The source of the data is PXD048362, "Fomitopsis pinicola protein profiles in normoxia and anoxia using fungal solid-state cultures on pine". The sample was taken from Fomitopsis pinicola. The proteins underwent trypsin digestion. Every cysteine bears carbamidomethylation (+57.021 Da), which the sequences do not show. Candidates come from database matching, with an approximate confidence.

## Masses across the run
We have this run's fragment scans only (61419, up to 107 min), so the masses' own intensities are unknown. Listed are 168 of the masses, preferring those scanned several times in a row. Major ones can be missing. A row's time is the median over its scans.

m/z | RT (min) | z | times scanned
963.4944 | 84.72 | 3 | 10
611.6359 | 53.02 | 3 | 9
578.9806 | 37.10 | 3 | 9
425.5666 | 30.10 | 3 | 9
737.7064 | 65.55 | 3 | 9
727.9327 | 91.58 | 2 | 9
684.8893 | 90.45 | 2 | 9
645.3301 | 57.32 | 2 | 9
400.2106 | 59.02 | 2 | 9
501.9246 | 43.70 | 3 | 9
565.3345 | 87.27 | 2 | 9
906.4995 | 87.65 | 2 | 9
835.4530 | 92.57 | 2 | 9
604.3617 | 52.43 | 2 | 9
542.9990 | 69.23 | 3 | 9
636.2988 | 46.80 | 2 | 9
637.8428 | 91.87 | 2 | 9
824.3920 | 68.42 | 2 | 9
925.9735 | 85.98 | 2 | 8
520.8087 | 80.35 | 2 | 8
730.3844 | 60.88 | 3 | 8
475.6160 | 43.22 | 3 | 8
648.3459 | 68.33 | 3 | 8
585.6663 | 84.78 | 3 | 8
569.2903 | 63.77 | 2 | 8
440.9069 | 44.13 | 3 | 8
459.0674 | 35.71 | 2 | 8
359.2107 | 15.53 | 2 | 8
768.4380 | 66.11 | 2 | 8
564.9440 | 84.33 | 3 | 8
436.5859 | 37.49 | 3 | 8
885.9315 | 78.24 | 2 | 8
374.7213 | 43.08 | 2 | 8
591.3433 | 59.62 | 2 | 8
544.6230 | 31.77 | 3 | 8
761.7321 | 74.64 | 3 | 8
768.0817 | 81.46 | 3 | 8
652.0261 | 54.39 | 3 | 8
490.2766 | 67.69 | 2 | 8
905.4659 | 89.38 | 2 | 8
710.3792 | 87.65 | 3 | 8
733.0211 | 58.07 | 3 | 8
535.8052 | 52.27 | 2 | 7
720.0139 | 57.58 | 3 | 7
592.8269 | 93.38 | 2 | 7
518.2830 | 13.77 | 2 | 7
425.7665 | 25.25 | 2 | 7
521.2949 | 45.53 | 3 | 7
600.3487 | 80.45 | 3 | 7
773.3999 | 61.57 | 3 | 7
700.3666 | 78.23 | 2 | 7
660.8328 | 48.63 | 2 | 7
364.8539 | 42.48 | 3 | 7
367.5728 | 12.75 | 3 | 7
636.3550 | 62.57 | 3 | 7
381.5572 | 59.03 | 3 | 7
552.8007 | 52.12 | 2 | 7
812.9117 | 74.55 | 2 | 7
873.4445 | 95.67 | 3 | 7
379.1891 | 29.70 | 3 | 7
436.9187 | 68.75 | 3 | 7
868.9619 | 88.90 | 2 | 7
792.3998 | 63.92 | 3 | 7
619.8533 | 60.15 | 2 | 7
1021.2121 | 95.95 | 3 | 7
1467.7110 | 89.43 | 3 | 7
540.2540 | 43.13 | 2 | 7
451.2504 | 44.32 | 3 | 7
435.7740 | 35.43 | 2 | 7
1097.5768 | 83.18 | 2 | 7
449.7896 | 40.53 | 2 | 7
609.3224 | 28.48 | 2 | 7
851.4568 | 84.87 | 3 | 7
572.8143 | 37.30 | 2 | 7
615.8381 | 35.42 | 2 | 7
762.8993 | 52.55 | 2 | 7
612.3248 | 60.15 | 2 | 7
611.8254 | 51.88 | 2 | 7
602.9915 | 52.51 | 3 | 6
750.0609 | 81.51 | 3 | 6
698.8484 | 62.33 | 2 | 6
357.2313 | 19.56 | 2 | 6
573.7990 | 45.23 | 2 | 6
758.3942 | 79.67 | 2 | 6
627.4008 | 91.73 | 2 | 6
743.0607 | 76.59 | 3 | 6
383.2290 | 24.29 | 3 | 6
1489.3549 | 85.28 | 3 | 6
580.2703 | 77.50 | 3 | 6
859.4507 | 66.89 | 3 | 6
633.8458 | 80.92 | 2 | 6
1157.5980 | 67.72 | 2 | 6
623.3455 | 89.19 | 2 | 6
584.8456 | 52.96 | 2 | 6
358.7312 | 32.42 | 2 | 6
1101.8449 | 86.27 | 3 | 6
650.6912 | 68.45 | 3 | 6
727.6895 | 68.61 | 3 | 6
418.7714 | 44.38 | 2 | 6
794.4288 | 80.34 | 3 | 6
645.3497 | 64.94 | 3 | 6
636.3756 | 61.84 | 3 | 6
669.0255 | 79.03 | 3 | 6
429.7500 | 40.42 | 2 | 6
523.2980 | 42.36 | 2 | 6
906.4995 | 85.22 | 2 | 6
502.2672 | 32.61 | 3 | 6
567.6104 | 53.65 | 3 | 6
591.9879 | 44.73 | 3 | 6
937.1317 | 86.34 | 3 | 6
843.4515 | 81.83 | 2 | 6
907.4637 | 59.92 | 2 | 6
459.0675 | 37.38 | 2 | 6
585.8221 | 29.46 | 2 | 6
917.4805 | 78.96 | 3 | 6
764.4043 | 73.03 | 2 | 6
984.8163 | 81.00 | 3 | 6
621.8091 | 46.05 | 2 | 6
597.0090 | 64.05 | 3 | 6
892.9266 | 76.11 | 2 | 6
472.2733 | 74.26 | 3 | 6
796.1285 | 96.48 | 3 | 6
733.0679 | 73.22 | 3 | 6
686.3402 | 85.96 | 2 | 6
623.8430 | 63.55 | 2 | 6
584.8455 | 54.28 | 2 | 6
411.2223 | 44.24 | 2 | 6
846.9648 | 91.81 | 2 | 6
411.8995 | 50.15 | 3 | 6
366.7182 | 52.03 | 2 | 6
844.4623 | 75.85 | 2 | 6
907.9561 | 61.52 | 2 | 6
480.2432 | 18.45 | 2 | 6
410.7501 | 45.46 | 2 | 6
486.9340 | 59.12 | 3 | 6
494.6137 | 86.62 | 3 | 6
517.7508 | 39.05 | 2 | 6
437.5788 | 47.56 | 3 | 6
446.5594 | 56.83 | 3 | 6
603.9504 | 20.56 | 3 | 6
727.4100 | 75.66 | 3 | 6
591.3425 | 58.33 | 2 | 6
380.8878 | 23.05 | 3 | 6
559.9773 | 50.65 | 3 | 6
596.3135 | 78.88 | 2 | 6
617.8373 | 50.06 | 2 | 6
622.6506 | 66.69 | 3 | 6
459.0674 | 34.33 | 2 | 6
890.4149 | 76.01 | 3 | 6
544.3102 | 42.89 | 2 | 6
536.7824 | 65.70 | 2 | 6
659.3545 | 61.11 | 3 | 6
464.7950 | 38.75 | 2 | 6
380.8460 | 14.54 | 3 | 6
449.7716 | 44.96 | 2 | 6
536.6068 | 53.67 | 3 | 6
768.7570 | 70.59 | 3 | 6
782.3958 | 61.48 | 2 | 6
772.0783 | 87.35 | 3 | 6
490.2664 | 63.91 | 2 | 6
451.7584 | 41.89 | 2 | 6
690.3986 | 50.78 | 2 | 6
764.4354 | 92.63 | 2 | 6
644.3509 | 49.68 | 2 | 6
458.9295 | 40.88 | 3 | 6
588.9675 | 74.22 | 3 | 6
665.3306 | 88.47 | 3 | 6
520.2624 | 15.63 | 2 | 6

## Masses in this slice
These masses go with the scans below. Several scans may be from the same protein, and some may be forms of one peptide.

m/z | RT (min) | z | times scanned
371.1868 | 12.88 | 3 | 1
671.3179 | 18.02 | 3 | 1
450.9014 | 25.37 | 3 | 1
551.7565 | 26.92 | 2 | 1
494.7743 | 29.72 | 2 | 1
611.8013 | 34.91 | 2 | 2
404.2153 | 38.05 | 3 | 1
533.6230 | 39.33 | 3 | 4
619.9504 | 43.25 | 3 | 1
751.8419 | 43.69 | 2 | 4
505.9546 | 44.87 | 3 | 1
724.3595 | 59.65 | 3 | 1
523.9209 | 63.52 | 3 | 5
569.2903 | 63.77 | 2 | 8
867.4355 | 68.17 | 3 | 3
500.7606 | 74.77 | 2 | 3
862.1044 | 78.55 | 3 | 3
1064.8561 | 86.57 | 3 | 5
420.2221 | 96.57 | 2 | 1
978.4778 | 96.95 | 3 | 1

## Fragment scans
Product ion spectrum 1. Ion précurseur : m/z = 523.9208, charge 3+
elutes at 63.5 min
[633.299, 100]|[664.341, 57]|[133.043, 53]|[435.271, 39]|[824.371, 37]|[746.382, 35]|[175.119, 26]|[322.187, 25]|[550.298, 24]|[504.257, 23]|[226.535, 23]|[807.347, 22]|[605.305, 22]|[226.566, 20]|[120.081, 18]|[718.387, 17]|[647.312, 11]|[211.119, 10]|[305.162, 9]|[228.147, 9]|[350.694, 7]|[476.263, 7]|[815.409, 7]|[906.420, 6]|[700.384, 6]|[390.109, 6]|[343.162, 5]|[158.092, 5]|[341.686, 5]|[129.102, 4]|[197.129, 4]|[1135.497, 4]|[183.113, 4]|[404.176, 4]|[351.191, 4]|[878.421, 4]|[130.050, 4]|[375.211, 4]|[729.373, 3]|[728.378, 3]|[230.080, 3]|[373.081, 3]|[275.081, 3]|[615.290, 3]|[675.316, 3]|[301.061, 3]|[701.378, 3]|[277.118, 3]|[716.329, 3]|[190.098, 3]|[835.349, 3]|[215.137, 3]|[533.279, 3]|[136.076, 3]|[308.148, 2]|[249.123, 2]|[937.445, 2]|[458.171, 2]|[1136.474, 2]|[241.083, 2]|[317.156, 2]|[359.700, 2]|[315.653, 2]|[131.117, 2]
Candidate sequences: {"ARFEELCNDLFR": "confident, 99%"}
Matched peaks: imm(F) (120.08), imm(C(cam)) (133.04), y1-NH3 (158.09), y1 (175.12), b2-NH3 (211.12), b2 (228.15), int. FE-CO (249.12), int. CN (275.08), int. FE (277.12), y2-NH3 (305.16), b5-H2O²⁺ (308.15), b5²⁺ (317.16), y2 (322.19), int. NDL (343.16), b3 (375.21), int. CND (390.11), y6-NH3²⁺ (404.18), y3 (435.27), a4 (476.26), b4 (504.26), y4 (550.30), a5 (605.31), b5-H2O (615.29), b5 (633.30), y5-NH3 (647.31), y5 (664.34), a6 (718.39), b6-H2O (728.38), b6 (746.38), y6-NH3 (807.35), y6 (824.37), a7 (878.42), b7 (906.42)

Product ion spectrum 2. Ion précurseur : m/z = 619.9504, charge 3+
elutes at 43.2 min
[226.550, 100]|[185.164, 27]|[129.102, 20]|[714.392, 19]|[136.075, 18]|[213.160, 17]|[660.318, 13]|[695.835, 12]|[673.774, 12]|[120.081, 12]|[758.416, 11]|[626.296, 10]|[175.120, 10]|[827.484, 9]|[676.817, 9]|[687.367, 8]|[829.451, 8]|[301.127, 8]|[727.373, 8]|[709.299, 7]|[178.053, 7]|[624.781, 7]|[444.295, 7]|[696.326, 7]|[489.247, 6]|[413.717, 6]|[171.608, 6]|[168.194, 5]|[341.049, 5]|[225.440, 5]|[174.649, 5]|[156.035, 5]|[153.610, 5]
Candidate sequences: no reliable match

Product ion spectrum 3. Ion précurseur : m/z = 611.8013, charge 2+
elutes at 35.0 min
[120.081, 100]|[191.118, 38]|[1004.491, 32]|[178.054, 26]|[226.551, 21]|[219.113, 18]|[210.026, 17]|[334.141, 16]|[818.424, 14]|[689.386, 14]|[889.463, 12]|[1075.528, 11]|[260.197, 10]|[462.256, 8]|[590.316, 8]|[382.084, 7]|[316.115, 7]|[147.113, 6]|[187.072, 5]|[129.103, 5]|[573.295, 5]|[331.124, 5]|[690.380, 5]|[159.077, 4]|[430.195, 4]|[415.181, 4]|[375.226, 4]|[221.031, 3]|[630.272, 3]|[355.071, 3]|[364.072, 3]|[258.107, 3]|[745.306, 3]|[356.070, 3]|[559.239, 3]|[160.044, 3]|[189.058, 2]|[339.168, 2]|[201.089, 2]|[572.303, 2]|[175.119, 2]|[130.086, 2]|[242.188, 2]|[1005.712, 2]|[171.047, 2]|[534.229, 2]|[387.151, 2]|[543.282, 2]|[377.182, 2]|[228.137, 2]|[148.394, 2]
Candidate sequences: {"FADAEVQSDIK": "confident, 99%"}
Matched peaks: imm(F) (120.08), y1-H2O (129.10), y1-NH3 (130.09), y1 (147.11), int. AD-CO (159.08), int. AD (187.07), a2 (191.12), int. AE (201.09), b2 (219.11), int. VQ (228.14), y2-H2O (242.19), int. ADA (258.11), y2 (260.20), int. DAE (316.12), int. QSD (331.12), b3 (334.14), y3 (375.23), int. ADAE (387.15), int. DAEV (415.18), int. VQSD (430.20), y4 (462.26), y5-H2O (572.30), y5-NH3 (573.30), y5 (590.32), y6 (689.39), y7 (818.42), y8 (889.46), y9 (1004.49), y10 (1075.53)

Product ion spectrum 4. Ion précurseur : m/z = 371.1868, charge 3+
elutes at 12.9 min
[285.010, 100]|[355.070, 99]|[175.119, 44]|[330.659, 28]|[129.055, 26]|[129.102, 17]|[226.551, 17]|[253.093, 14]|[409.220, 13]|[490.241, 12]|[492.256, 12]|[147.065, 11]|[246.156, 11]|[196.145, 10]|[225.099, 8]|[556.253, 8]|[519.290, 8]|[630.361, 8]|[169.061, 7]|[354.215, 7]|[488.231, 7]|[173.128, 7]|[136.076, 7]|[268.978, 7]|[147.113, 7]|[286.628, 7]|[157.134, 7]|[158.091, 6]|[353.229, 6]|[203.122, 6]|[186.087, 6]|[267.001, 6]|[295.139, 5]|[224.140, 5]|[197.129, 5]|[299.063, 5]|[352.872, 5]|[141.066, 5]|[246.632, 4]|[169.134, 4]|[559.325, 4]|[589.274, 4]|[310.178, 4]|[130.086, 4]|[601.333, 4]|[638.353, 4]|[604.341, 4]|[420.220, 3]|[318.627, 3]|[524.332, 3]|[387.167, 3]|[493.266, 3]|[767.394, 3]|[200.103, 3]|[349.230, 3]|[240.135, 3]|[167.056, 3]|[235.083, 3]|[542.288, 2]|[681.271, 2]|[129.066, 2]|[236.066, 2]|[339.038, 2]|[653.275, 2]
Candidate sequences: {"MVNEAEKYK": "fairly confident, 90%"}
Matched peaks: y1-H2O (129.10), y1-NH3 (130.09), imm(Y) (136.08), y1 (147.11), a2 (203.12), y2 (310.18), y5 (638.35), y6 (767.39)

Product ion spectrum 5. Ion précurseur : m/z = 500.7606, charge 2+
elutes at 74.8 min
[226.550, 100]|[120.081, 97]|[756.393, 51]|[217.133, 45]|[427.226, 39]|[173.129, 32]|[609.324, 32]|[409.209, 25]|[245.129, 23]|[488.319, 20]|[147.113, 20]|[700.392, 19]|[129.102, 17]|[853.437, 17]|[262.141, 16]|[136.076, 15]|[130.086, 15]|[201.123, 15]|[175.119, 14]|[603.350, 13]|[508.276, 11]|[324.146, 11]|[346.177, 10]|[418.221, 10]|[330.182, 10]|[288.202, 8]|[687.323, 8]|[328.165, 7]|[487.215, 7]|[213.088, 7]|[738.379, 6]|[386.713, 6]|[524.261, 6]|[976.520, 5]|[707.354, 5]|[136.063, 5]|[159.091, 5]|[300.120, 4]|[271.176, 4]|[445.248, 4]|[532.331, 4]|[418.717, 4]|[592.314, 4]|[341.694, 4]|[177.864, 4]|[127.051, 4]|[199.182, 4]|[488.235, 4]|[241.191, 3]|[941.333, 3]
Candidate sequences: {"FPFTVFDK": "confident, 99%"}
Matched peaks: imm(F) (120.08), y1-H2O (129.10), y1-NH3 (130.09), y1 (147.11), int. TV-CO (173.13), int. TV (201.12), a2 (217.13), b2 (245.13), y2 (262.14), int. PFT-H2O (328.17), int. PFT (346.18), y3 (409.21), y7-H2O²⁺ (418.22), y7-NH3²⁺ (418.72), y7²⁺ (427.23), int. PFTV (445.25), y4 (508.28), b5 (592.31), y5 (609.32), y6-H2O (738.38), y6 (756.39)

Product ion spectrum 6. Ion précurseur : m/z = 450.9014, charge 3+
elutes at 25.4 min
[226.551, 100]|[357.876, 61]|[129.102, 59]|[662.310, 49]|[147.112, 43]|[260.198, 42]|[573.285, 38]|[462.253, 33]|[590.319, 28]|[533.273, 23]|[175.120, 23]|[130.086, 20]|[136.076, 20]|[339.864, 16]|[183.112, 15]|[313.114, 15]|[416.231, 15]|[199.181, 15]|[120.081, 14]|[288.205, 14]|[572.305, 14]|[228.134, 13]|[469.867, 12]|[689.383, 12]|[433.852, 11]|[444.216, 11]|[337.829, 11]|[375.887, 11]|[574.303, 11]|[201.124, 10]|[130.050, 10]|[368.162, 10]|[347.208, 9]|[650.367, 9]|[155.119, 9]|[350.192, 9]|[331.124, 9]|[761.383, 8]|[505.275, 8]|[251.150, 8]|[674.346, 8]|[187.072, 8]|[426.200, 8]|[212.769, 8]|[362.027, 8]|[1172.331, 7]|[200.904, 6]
Compared with scan 3, the neutral mass is about 128.09 Da heavier. The peaks in common include that scan's y1, y2, y4, y5 and y6. Shifted by that mass: scan 3's b2 to 347.21 (b3 here).
Candidate sequences: {"KFADAEVQSDIK": "confident, 99%"}
Matched peaks: imm(F) (120.08), y1-H2O (129.10), y1-NH3 (130.09), y1 (147.11), y2 (260.20), int. QSD-H2O (313.11), int. QSD (331.12), b3 (347.21), b4-H2O (444.22), y4 (462.25), a5 (505.28), b5 (533.27), y5-H2O (572.31), y5-NH3 (573.29), y5 (590.32), b6 (662.31), y6 (689.38), b7 (761.38)

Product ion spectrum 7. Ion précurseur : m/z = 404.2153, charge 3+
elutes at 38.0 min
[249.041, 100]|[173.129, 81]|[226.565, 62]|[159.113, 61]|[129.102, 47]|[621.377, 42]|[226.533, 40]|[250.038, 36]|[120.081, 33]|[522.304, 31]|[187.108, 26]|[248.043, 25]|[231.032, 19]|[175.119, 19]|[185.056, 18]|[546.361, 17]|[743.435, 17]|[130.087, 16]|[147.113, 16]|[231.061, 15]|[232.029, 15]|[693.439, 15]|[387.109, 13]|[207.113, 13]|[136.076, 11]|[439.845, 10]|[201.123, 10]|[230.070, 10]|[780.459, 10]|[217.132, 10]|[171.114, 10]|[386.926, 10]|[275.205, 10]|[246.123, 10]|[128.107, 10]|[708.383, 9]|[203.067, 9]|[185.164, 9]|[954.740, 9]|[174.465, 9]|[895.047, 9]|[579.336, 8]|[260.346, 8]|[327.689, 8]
Candidate sequences: {"SIDDSFSALKK": "fairly confident, 95%"}
Matched peaks: imm(F) (120.08), y1-H2O (129.10), y1-NH3 (130.09), y1 (147.11), a2 (173.13), b2 (201.12), y2 (275.21), y5 (546.36), y6 (693.44), y7 (780.46)

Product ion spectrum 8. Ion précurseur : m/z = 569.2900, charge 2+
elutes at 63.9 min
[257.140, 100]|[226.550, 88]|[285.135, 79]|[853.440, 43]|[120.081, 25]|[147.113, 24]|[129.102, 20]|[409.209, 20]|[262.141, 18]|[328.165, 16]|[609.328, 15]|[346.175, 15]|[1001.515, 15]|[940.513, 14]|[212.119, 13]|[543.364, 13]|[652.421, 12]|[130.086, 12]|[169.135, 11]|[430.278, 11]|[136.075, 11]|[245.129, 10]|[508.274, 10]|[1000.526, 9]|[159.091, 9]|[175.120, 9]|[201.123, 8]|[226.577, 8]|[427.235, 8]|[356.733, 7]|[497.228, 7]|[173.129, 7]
Relative to scan 5, this peptide measures about 137.06 Da heavier. Shared peaks include that scan's y1, y2, y3, y4, y5 and y7²⁺.
Candidate sequences: {"HFPFTVFDK": "confident, 99%"}
Matched peaks: imm(F) (120.08), y1-H2O (129.10), y1-NH3 (130.09), y1 (147.11), int. TV-CO (173.13), int. TV (201.12), int. FP (245.13), a2 (257.14), y2 (262.14), b2 (285.14), int. PFT-H2O (328.17), int. PFT (346.18), y3 (409.21), y7²⁺ (427.24), y4 (508.27), y5 (609.33), y7 (853.44), y8 (1000.53)

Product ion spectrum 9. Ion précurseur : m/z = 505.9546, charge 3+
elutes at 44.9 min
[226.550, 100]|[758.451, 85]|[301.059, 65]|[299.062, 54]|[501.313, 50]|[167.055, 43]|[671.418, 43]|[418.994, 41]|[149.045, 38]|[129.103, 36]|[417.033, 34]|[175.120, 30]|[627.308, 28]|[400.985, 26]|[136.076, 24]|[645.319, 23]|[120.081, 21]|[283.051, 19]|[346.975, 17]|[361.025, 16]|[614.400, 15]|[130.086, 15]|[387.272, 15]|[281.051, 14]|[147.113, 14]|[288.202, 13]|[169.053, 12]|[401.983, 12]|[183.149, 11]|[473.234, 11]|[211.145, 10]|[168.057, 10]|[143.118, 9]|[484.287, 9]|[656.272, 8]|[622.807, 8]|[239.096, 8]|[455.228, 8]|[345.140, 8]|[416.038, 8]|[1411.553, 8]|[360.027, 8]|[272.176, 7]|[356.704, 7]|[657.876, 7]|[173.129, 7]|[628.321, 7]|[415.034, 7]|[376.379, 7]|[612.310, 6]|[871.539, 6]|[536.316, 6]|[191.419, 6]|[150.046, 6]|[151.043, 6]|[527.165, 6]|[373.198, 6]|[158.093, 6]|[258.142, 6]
Candidate sequences: {"ATKDAGTISGLNVLR": "confident, 99%"}
Matched peaks: y1-NH3 (158.09), y1 (175.12), int. ISG (258.14), y2 (288.20), int. DAGT (345.14), y3 (387.27), y4-NH3 (484.29), y4 (501.31), y5 (614.40), b7-H2O (627.31), b7 (645.32), y6 (671.42), y7 (758.45), y8 (871.54)

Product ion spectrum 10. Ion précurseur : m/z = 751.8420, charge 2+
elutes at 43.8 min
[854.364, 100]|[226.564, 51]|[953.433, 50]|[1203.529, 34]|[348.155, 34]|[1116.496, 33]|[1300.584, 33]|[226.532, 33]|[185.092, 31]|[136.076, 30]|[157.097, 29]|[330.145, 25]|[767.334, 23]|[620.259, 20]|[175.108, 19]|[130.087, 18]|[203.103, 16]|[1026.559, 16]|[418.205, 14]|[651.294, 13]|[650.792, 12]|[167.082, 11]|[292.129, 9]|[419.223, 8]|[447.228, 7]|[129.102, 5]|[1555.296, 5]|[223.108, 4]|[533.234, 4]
Candidate sequences: {"TTPSYVSFSDNER": "confident, 99%"}
Matched peaks: imm(Y) (136.08), a2 (175.11), b2-H2O (185.09), b2 (203.10), int. PSY-H2O (330.15), int. PSY (348.16), y3 (418.21), int. PSYV (447.23), y4 (533.23), y5 (620.26), y11²⁺ (650.79), y11²⁺ isotope (651.29), y6 (767.33), y7 (854.36), y8 (953.43), y9 (1116.50), y10 (1203.53), y11 (1300.58)

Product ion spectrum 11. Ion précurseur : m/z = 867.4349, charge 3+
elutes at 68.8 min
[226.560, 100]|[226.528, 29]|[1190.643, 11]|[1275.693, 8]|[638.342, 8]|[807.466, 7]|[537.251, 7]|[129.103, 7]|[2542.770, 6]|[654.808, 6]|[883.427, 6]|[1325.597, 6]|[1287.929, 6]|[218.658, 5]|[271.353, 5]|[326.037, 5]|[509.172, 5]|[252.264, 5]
Candidate sequences: {"VNYRGEDKEFSPEEISSM[Oxidation]ILLK": "tentative, 60%", "other": "tentative, 40%"}
Matched peaks: y1-H2O (129.10), b9-H2O²⁺ (537.25), y11²⁺ (638.34), b11-NH3²⁺ (654.81), y7 (807.47), y11 (1275.69), b11 (1325.60)

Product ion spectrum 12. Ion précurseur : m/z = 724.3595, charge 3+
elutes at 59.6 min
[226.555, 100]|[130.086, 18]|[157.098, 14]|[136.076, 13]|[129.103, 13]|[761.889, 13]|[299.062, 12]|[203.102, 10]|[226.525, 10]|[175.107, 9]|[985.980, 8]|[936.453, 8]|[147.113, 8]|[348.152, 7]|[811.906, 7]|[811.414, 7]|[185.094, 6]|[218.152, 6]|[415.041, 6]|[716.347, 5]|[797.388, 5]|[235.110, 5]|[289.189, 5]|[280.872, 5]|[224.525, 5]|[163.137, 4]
Candidate sequences: {"TTPSYVSFSDNERLIGDAAK": "fairly confident, 90%"}
Matched peaks: y1-H2O (129.10), y1-NH3 (130.09), imm(Y) (136.08), y1 (147.11), a2 (175.11), b2-H2O (185.09), b2 (203.10), y2 (218.15), y3 (289.19), y14²⁺ (761.89), y15²⁺ (811.41), y17²⁺ (936.45)

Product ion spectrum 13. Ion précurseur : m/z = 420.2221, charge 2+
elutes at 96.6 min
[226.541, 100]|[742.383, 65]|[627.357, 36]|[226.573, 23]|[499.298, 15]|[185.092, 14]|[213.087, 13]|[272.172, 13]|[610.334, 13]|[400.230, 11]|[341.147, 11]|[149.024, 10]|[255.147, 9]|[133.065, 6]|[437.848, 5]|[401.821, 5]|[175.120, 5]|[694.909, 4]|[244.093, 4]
Candidate sequences: {"DPQINPR": "fairly confident, 90%"}
Matched peaks: y1 (175.12), a2 (185.09), b2 (213.09), y2-NH3 (255.15), y2 (272.17), b3 (341.15), y4 (499.30), y5-NH3 (610.33), y5 (627.36)

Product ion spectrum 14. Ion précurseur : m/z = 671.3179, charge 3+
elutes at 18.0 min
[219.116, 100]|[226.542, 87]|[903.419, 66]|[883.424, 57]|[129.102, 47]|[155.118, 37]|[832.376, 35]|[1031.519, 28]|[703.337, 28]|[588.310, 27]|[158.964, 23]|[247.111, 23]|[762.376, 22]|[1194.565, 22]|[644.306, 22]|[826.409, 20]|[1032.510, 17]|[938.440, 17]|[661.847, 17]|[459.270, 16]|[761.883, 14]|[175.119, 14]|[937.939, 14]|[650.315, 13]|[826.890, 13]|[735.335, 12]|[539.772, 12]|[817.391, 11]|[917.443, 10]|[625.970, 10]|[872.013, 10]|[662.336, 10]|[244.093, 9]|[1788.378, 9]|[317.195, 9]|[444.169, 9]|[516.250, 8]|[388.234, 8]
Candidate sequences: {"M[Oxidation]VNEAEKYKAEDEAAAAR": "confident, 99%"}
Matched peaks: y1 (175.12), a2 (219.12), int. NE (244.09), b2 (247.11), y3 (317.20), y4 (388.23), y5 (459.27), y10²⁺ (516.25), y6 (588.31), y12²⁺ (661.85), y7 (703.34), y14²⁺ (761.88), y15-H2O²⁺ (817.39), y15²⁺ (826.41), y8 (832.38), y16²⁺ (883.42), y9 (903.42), b8-CH4SO (917.44), y10 (1031.52), y11 (1194.57)

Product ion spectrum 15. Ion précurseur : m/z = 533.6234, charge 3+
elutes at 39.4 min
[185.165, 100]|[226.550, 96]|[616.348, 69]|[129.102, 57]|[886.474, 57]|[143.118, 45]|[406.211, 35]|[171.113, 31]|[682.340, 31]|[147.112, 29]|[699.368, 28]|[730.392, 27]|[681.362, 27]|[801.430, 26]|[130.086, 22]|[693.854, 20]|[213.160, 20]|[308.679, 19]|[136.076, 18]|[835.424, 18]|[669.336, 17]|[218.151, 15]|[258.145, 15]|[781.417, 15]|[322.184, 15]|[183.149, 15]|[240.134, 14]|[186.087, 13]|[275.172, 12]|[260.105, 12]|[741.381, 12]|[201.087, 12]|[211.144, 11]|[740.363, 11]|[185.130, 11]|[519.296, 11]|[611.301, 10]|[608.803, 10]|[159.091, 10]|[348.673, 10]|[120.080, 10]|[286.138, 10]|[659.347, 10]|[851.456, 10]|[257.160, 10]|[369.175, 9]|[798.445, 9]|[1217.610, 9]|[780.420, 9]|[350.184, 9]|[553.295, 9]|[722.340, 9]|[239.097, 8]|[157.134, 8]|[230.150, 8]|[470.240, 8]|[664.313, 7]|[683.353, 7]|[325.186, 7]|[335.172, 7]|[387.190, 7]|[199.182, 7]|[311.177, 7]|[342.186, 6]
Candidate sequences: {"QKELEAVANPIMQK": "confident, 99%"}
Matched peaks: b2-H2O²⁺ (120.08), y1-H2O (129.10), y1-NH3 (130.09), y1 (147.11), b2-NH3 (240.13), b2 (257.16), y2-NH3 (258.15), y2 (275.17), y5²⁺ (308.68), int. NPI (325.19), int. PIM (342.19), b6²⁺ (350.18), b3-NH3 (369.18), y3 (406.21), y4 (519.30), b5-NH3 (611.30), y5 (616.35), b6-H2O (681.36), b6-NH3 (682.34), b6 (699.37), y6 (730.39), b7-H2O (780.42), b7-NH3 (781.42), b7 (798.45), y7 (801.43), b8-H2O (851.46)

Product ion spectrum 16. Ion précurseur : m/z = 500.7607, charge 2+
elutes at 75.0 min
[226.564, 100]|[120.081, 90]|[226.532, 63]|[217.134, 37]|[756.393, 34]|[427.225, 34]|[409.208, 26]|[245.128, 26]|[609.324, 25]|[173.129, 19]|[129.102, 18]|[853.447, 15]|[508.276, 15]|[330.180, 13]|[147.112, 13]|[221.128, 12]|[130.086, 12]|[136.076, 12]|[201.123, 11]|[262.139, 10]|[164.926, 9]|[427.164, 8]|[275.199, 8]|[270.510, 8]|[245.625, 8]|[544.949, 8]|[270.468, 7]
Same precursor as scan 5 and at about the same time. Recurring here: scan 5's b2, y1, y2, y3, y4, y5, y6 and y7²⁺.
Candidate sequences: {"FPFTVFDK": "confident, 99%"}
Matched peaks: imm(F) (120.08), y1-H2O (129.10), y1-NH3 (130.09), y1 (147.11), int. TV-CO (173.13), int. TV (201.12), a2 (217.13), b2 (245.13), y2 (262.14), y3 (409.21), y7²⁺ (427.23), y4 (508.28), y5 (609.32), y6 (756.39), y7 (853.45)

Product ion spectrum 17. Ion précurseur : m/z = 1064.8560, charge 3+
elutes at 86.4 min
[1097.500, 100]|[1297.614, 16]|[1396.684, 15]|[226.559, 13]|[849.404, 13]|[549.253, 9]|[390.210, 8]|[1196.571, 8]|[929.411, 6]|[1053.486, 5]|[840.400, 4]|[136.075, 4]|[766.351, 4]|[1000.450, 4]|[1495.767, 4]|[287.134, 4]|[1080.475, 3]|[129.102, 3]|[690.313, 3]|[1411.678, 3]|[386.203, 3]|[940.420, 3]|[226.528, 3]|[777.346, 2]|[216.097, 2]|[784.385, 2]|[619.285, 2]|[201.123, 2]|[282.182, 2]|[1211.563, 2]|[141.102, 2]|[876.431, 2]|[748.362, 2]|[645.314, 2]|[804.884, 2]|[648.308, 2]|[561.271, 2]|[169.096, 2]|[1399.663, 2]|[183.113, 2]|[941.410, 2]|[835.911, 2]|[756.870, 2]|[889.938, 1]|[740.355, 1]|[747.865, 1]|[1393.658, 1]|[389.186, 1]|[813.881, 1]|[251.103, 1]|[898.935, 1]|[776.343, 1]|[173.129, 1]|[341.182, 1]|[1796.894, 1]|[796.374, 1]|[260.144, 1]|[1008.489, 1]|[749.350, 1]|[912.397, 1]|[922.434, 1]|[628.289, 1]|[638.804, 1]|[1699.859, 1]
Candidate sequences: {"MKETAESYLGTTVTNAVVTVPAYFNDSQR": "confident, 99%"}
Matched peaks: imm(Y) (136.08), int. PA-CO (141.10), int. PA (169.10), int. TV-CO (173.13), int. TV-H2O (183.11), int. TV (201.12), int. TN (216.10), int. SY (251.10), b2 (260.14), int. TNA (287.13), int. VTNA (386.20), b3 (389.19), y3 (390.21), y9²⁺ (549.25), b5 (561.27), y5 (619.29), b6 (690.31), b14-H2O²⁺ (747.87), b14-NH3²⁺ (748.36), a7 (749.35), b14²⁺ (756.87), y6 (766.35), b7 (777.35), b15-H2O²⁺ (804.88), b15²⁺ (813.88), b16-H2O²⁺ (840.40), b16²⁺ (849.40), b17-H2O²⁺ (889.94), b17²⁺ (898.94), y7-NH3 (912.40), y7 (929.41), b8 (940.42), y8 (1000.45), b9 (1053.49), y9-NH3 (1080.48), y9 (1097.50), y10 (1196.57), b11 (1211.56), y11 (1297.61), b13-H2O (1393.66), y12 (1396.68), b13 (1411.68), y13 (1495.77), b17 (1796.89)

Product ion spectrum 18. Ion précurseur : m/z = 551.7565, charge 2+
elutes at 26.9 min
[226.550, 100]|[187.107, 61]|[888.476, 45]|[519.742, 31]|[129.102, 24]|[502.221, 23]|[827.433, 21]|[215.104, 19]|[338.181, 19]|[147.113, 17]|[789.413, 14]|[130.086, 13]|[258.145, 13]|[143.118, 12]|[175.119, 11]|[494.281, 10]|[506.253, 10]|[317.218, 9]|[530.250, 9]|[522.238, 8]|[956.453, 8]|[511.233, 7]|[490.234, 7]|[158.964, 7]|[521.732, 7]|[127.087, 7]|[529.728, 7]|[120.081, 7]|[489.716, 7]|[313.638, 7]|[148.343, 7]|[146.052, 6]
Candidate sequences: unidentified

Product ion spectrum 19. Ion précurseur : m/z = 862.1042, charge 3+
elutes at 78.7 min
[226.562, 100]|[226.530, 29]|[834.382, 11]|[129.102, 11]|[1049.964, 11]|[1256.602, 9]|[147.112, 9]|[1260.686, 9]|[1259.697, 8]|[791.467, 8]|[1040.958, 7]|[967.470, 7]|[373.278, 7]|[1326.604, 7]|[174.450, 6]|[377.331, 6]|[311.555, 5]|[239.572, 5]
Candidate sequences: {"VNYRGEDKEFSPEEISSMILLK": "fairly confident, 90%"}
Matched peaks: y1-H2O (129.10), y1 (147.11), y3 (373.28), y7 (791.47), b7 (834.38), b18-H2O²⁺ (1040.96), b18²⁺ (1049.96), y11 (1259.70)

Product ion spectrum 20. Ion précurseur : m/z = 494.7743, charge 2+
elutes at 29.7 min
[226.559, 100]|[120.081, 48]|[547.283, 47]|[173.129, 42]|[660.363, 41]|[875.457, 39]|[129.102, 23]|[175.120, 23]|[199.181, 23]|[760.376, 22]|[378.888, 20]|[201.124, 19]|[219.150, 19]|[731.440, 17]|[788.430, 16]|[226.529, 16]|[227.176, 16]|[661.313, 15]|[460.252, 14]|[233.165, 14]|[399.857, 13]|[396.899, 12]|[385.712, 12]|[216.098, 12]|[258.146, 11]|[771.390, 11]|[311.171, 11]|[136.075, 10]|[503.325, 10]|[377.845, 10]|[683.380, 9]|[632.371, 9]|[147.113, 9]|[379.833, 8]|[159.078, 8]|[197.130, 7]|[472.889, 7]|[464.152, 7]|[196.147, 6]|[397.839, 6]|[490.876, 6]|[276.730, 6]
Candidate sequences: {"ISQISGLDR": "confident, 99%"}
Matched peaks: a2 (173.13), y1 (175.12), b2 (201.12), int. ISG (258.15), b3-H2O (311.17), y7-H2O²⁺ (385.71), y4 (460.25), y5 (547.28), y6 (660.36), y7-NH3 (771.39), y7 (788.43), y8 (875.46)

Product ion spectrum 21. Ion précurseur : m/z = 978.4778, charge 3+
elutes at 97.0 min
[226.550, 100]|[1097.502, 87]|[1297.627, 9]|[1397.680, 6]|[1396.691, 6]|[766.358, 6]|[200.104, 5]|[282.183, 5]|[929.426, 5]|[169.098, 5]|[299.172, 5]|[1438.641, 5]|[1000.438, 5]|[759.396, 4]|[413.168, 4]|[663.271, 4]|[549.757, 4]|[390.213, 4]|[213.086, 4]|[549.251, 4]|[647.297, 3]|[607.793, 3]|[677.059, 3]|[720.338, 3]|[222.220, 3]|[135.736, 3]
Relative to scan 17, the neutral mass is about 259.13 Da lighter. The peaks in common include scan 17's y3, y6, y7, y8, y9, y9²⁺, y11 and y12.
Candidate sequences: {"ETAESYLGTTVTNAVVTVPAYFNDSQR": "fairly confident, 90%"}
Matched peaks: int. PA (169.10), b2-H2O (213.09), y3 (390.21), b4-H2O (413.17), y9²⁺ (549.25), y9²⁺ isotope (549.76), b6-H2O (663.27), y6 (766.36), y7 (929.43), y8 (1000.44), y9 (1097.50), y11 (1297.63), y12 (1396.69)

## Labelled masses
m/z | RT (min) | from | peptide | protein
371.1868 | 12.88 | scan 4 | MVNEAEKYK | Transcriptional coregulator SSA1 (S8ET35)
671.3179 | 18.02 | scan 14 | M[Oxidation]VNEAEKYKAEDEAAAAR | Transcriptional coregulator SSA1 (S8ET35)
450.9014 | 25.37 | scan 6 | KFADAEVQSDIK | Transcriptional coregulator SSA1 (S8ET35)
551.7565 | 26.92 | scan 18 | unassigned | -
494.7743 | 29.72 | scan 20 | ISQISGLDR | U2A'/phosphoprotein 32 family A C-terminal domain-containing protein (S8EN78)
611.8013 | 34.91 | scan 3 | FADAEVQSDIK | Transcriptional coregulator SSA1 (S8ET35)
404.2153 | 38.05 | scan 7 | SIDDSFSALKK | U2A'/phosphoprotein 32 family A C-terminal domain-containing protein (S8EN78)
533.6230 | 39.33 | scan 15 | QKELEAVANPIMQK | Transcriptional coregulator SSA1 (S8ET35)
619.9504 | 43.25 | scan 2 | unassigned | -
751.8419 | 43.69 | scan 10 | TTPSYVSFSDNER | Transcriptional coregulator SSA1 (S8ET35)
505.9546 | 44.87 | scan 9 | ATKDAGTISGLNVLR | Transcriptional coregulator SSA1 (S8ET35)
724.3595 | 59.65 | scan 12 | TTPSYVSFSDNERLIGDAAK | Transcriptional coregulator SSA1 (S8ET35)
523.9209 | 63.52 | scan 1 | ARFEELCNDLFR | Transcriptional coregulator SSA1 (S8ET35)
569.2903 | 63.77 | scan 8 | HFPFTVFDK | Transcriptional coregulator SSA1 (S8ET35)
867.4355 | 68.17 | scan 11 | VNYRGEDKEFSPEEISSM[Oxidation]ILLK (uncertain) | Transcriptional coregulator SSA1 (S8ET35), if the peptide is right
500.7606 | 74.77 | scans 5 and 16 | FPFTVFDK | Transcriptional coregulator SSA1 (S8ET35)
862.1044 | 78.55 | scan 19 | VNYRGEDKEFSPEEISSMILLK | Transcriptional coregulator SSA1 (S8ET35)
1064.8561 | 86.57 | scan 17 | MKETAESYLGTTVTNAVVTVPAYFNDSQR | Transcriptional coregulator SSA1 (S8ET35)
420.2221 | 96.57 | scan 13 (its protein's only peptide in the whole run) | DPQINPR | Uncharacterized protein (A0A165QFS3) (rests on one peptide)
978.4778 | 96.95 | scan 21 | ETAESYLGTTVTNAVVTVPAYFNDSQR | Transcriptional coregulator SSA1 (S8ET35)

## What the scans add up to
- Scans 1, 3, 4, 5, 6, 8, 9, 10, 12, 14, 15, 16, 17, 19 and 21: 14 peptides of Transcriptional coregulator SSA1 (FOMPIDRAFT_1021155, S8ET35, Fomitopsis schrenkii). These scans cover residues 36-55, 76-96, 104-154, 156-170, 299-310, 517-534 and 595-608 of its 653 residues. Scan 11 may belong here too.
- Scans 7 and 20: 2 peptides of U2A'/phosphoprotein 32 family A C-terminal domain-containing protein (FOMPIDRAFT_1155463, S8EN78, Fomitopsis schrenkii). These scans cover residues 137-147 and 181-189 of its 370 residues.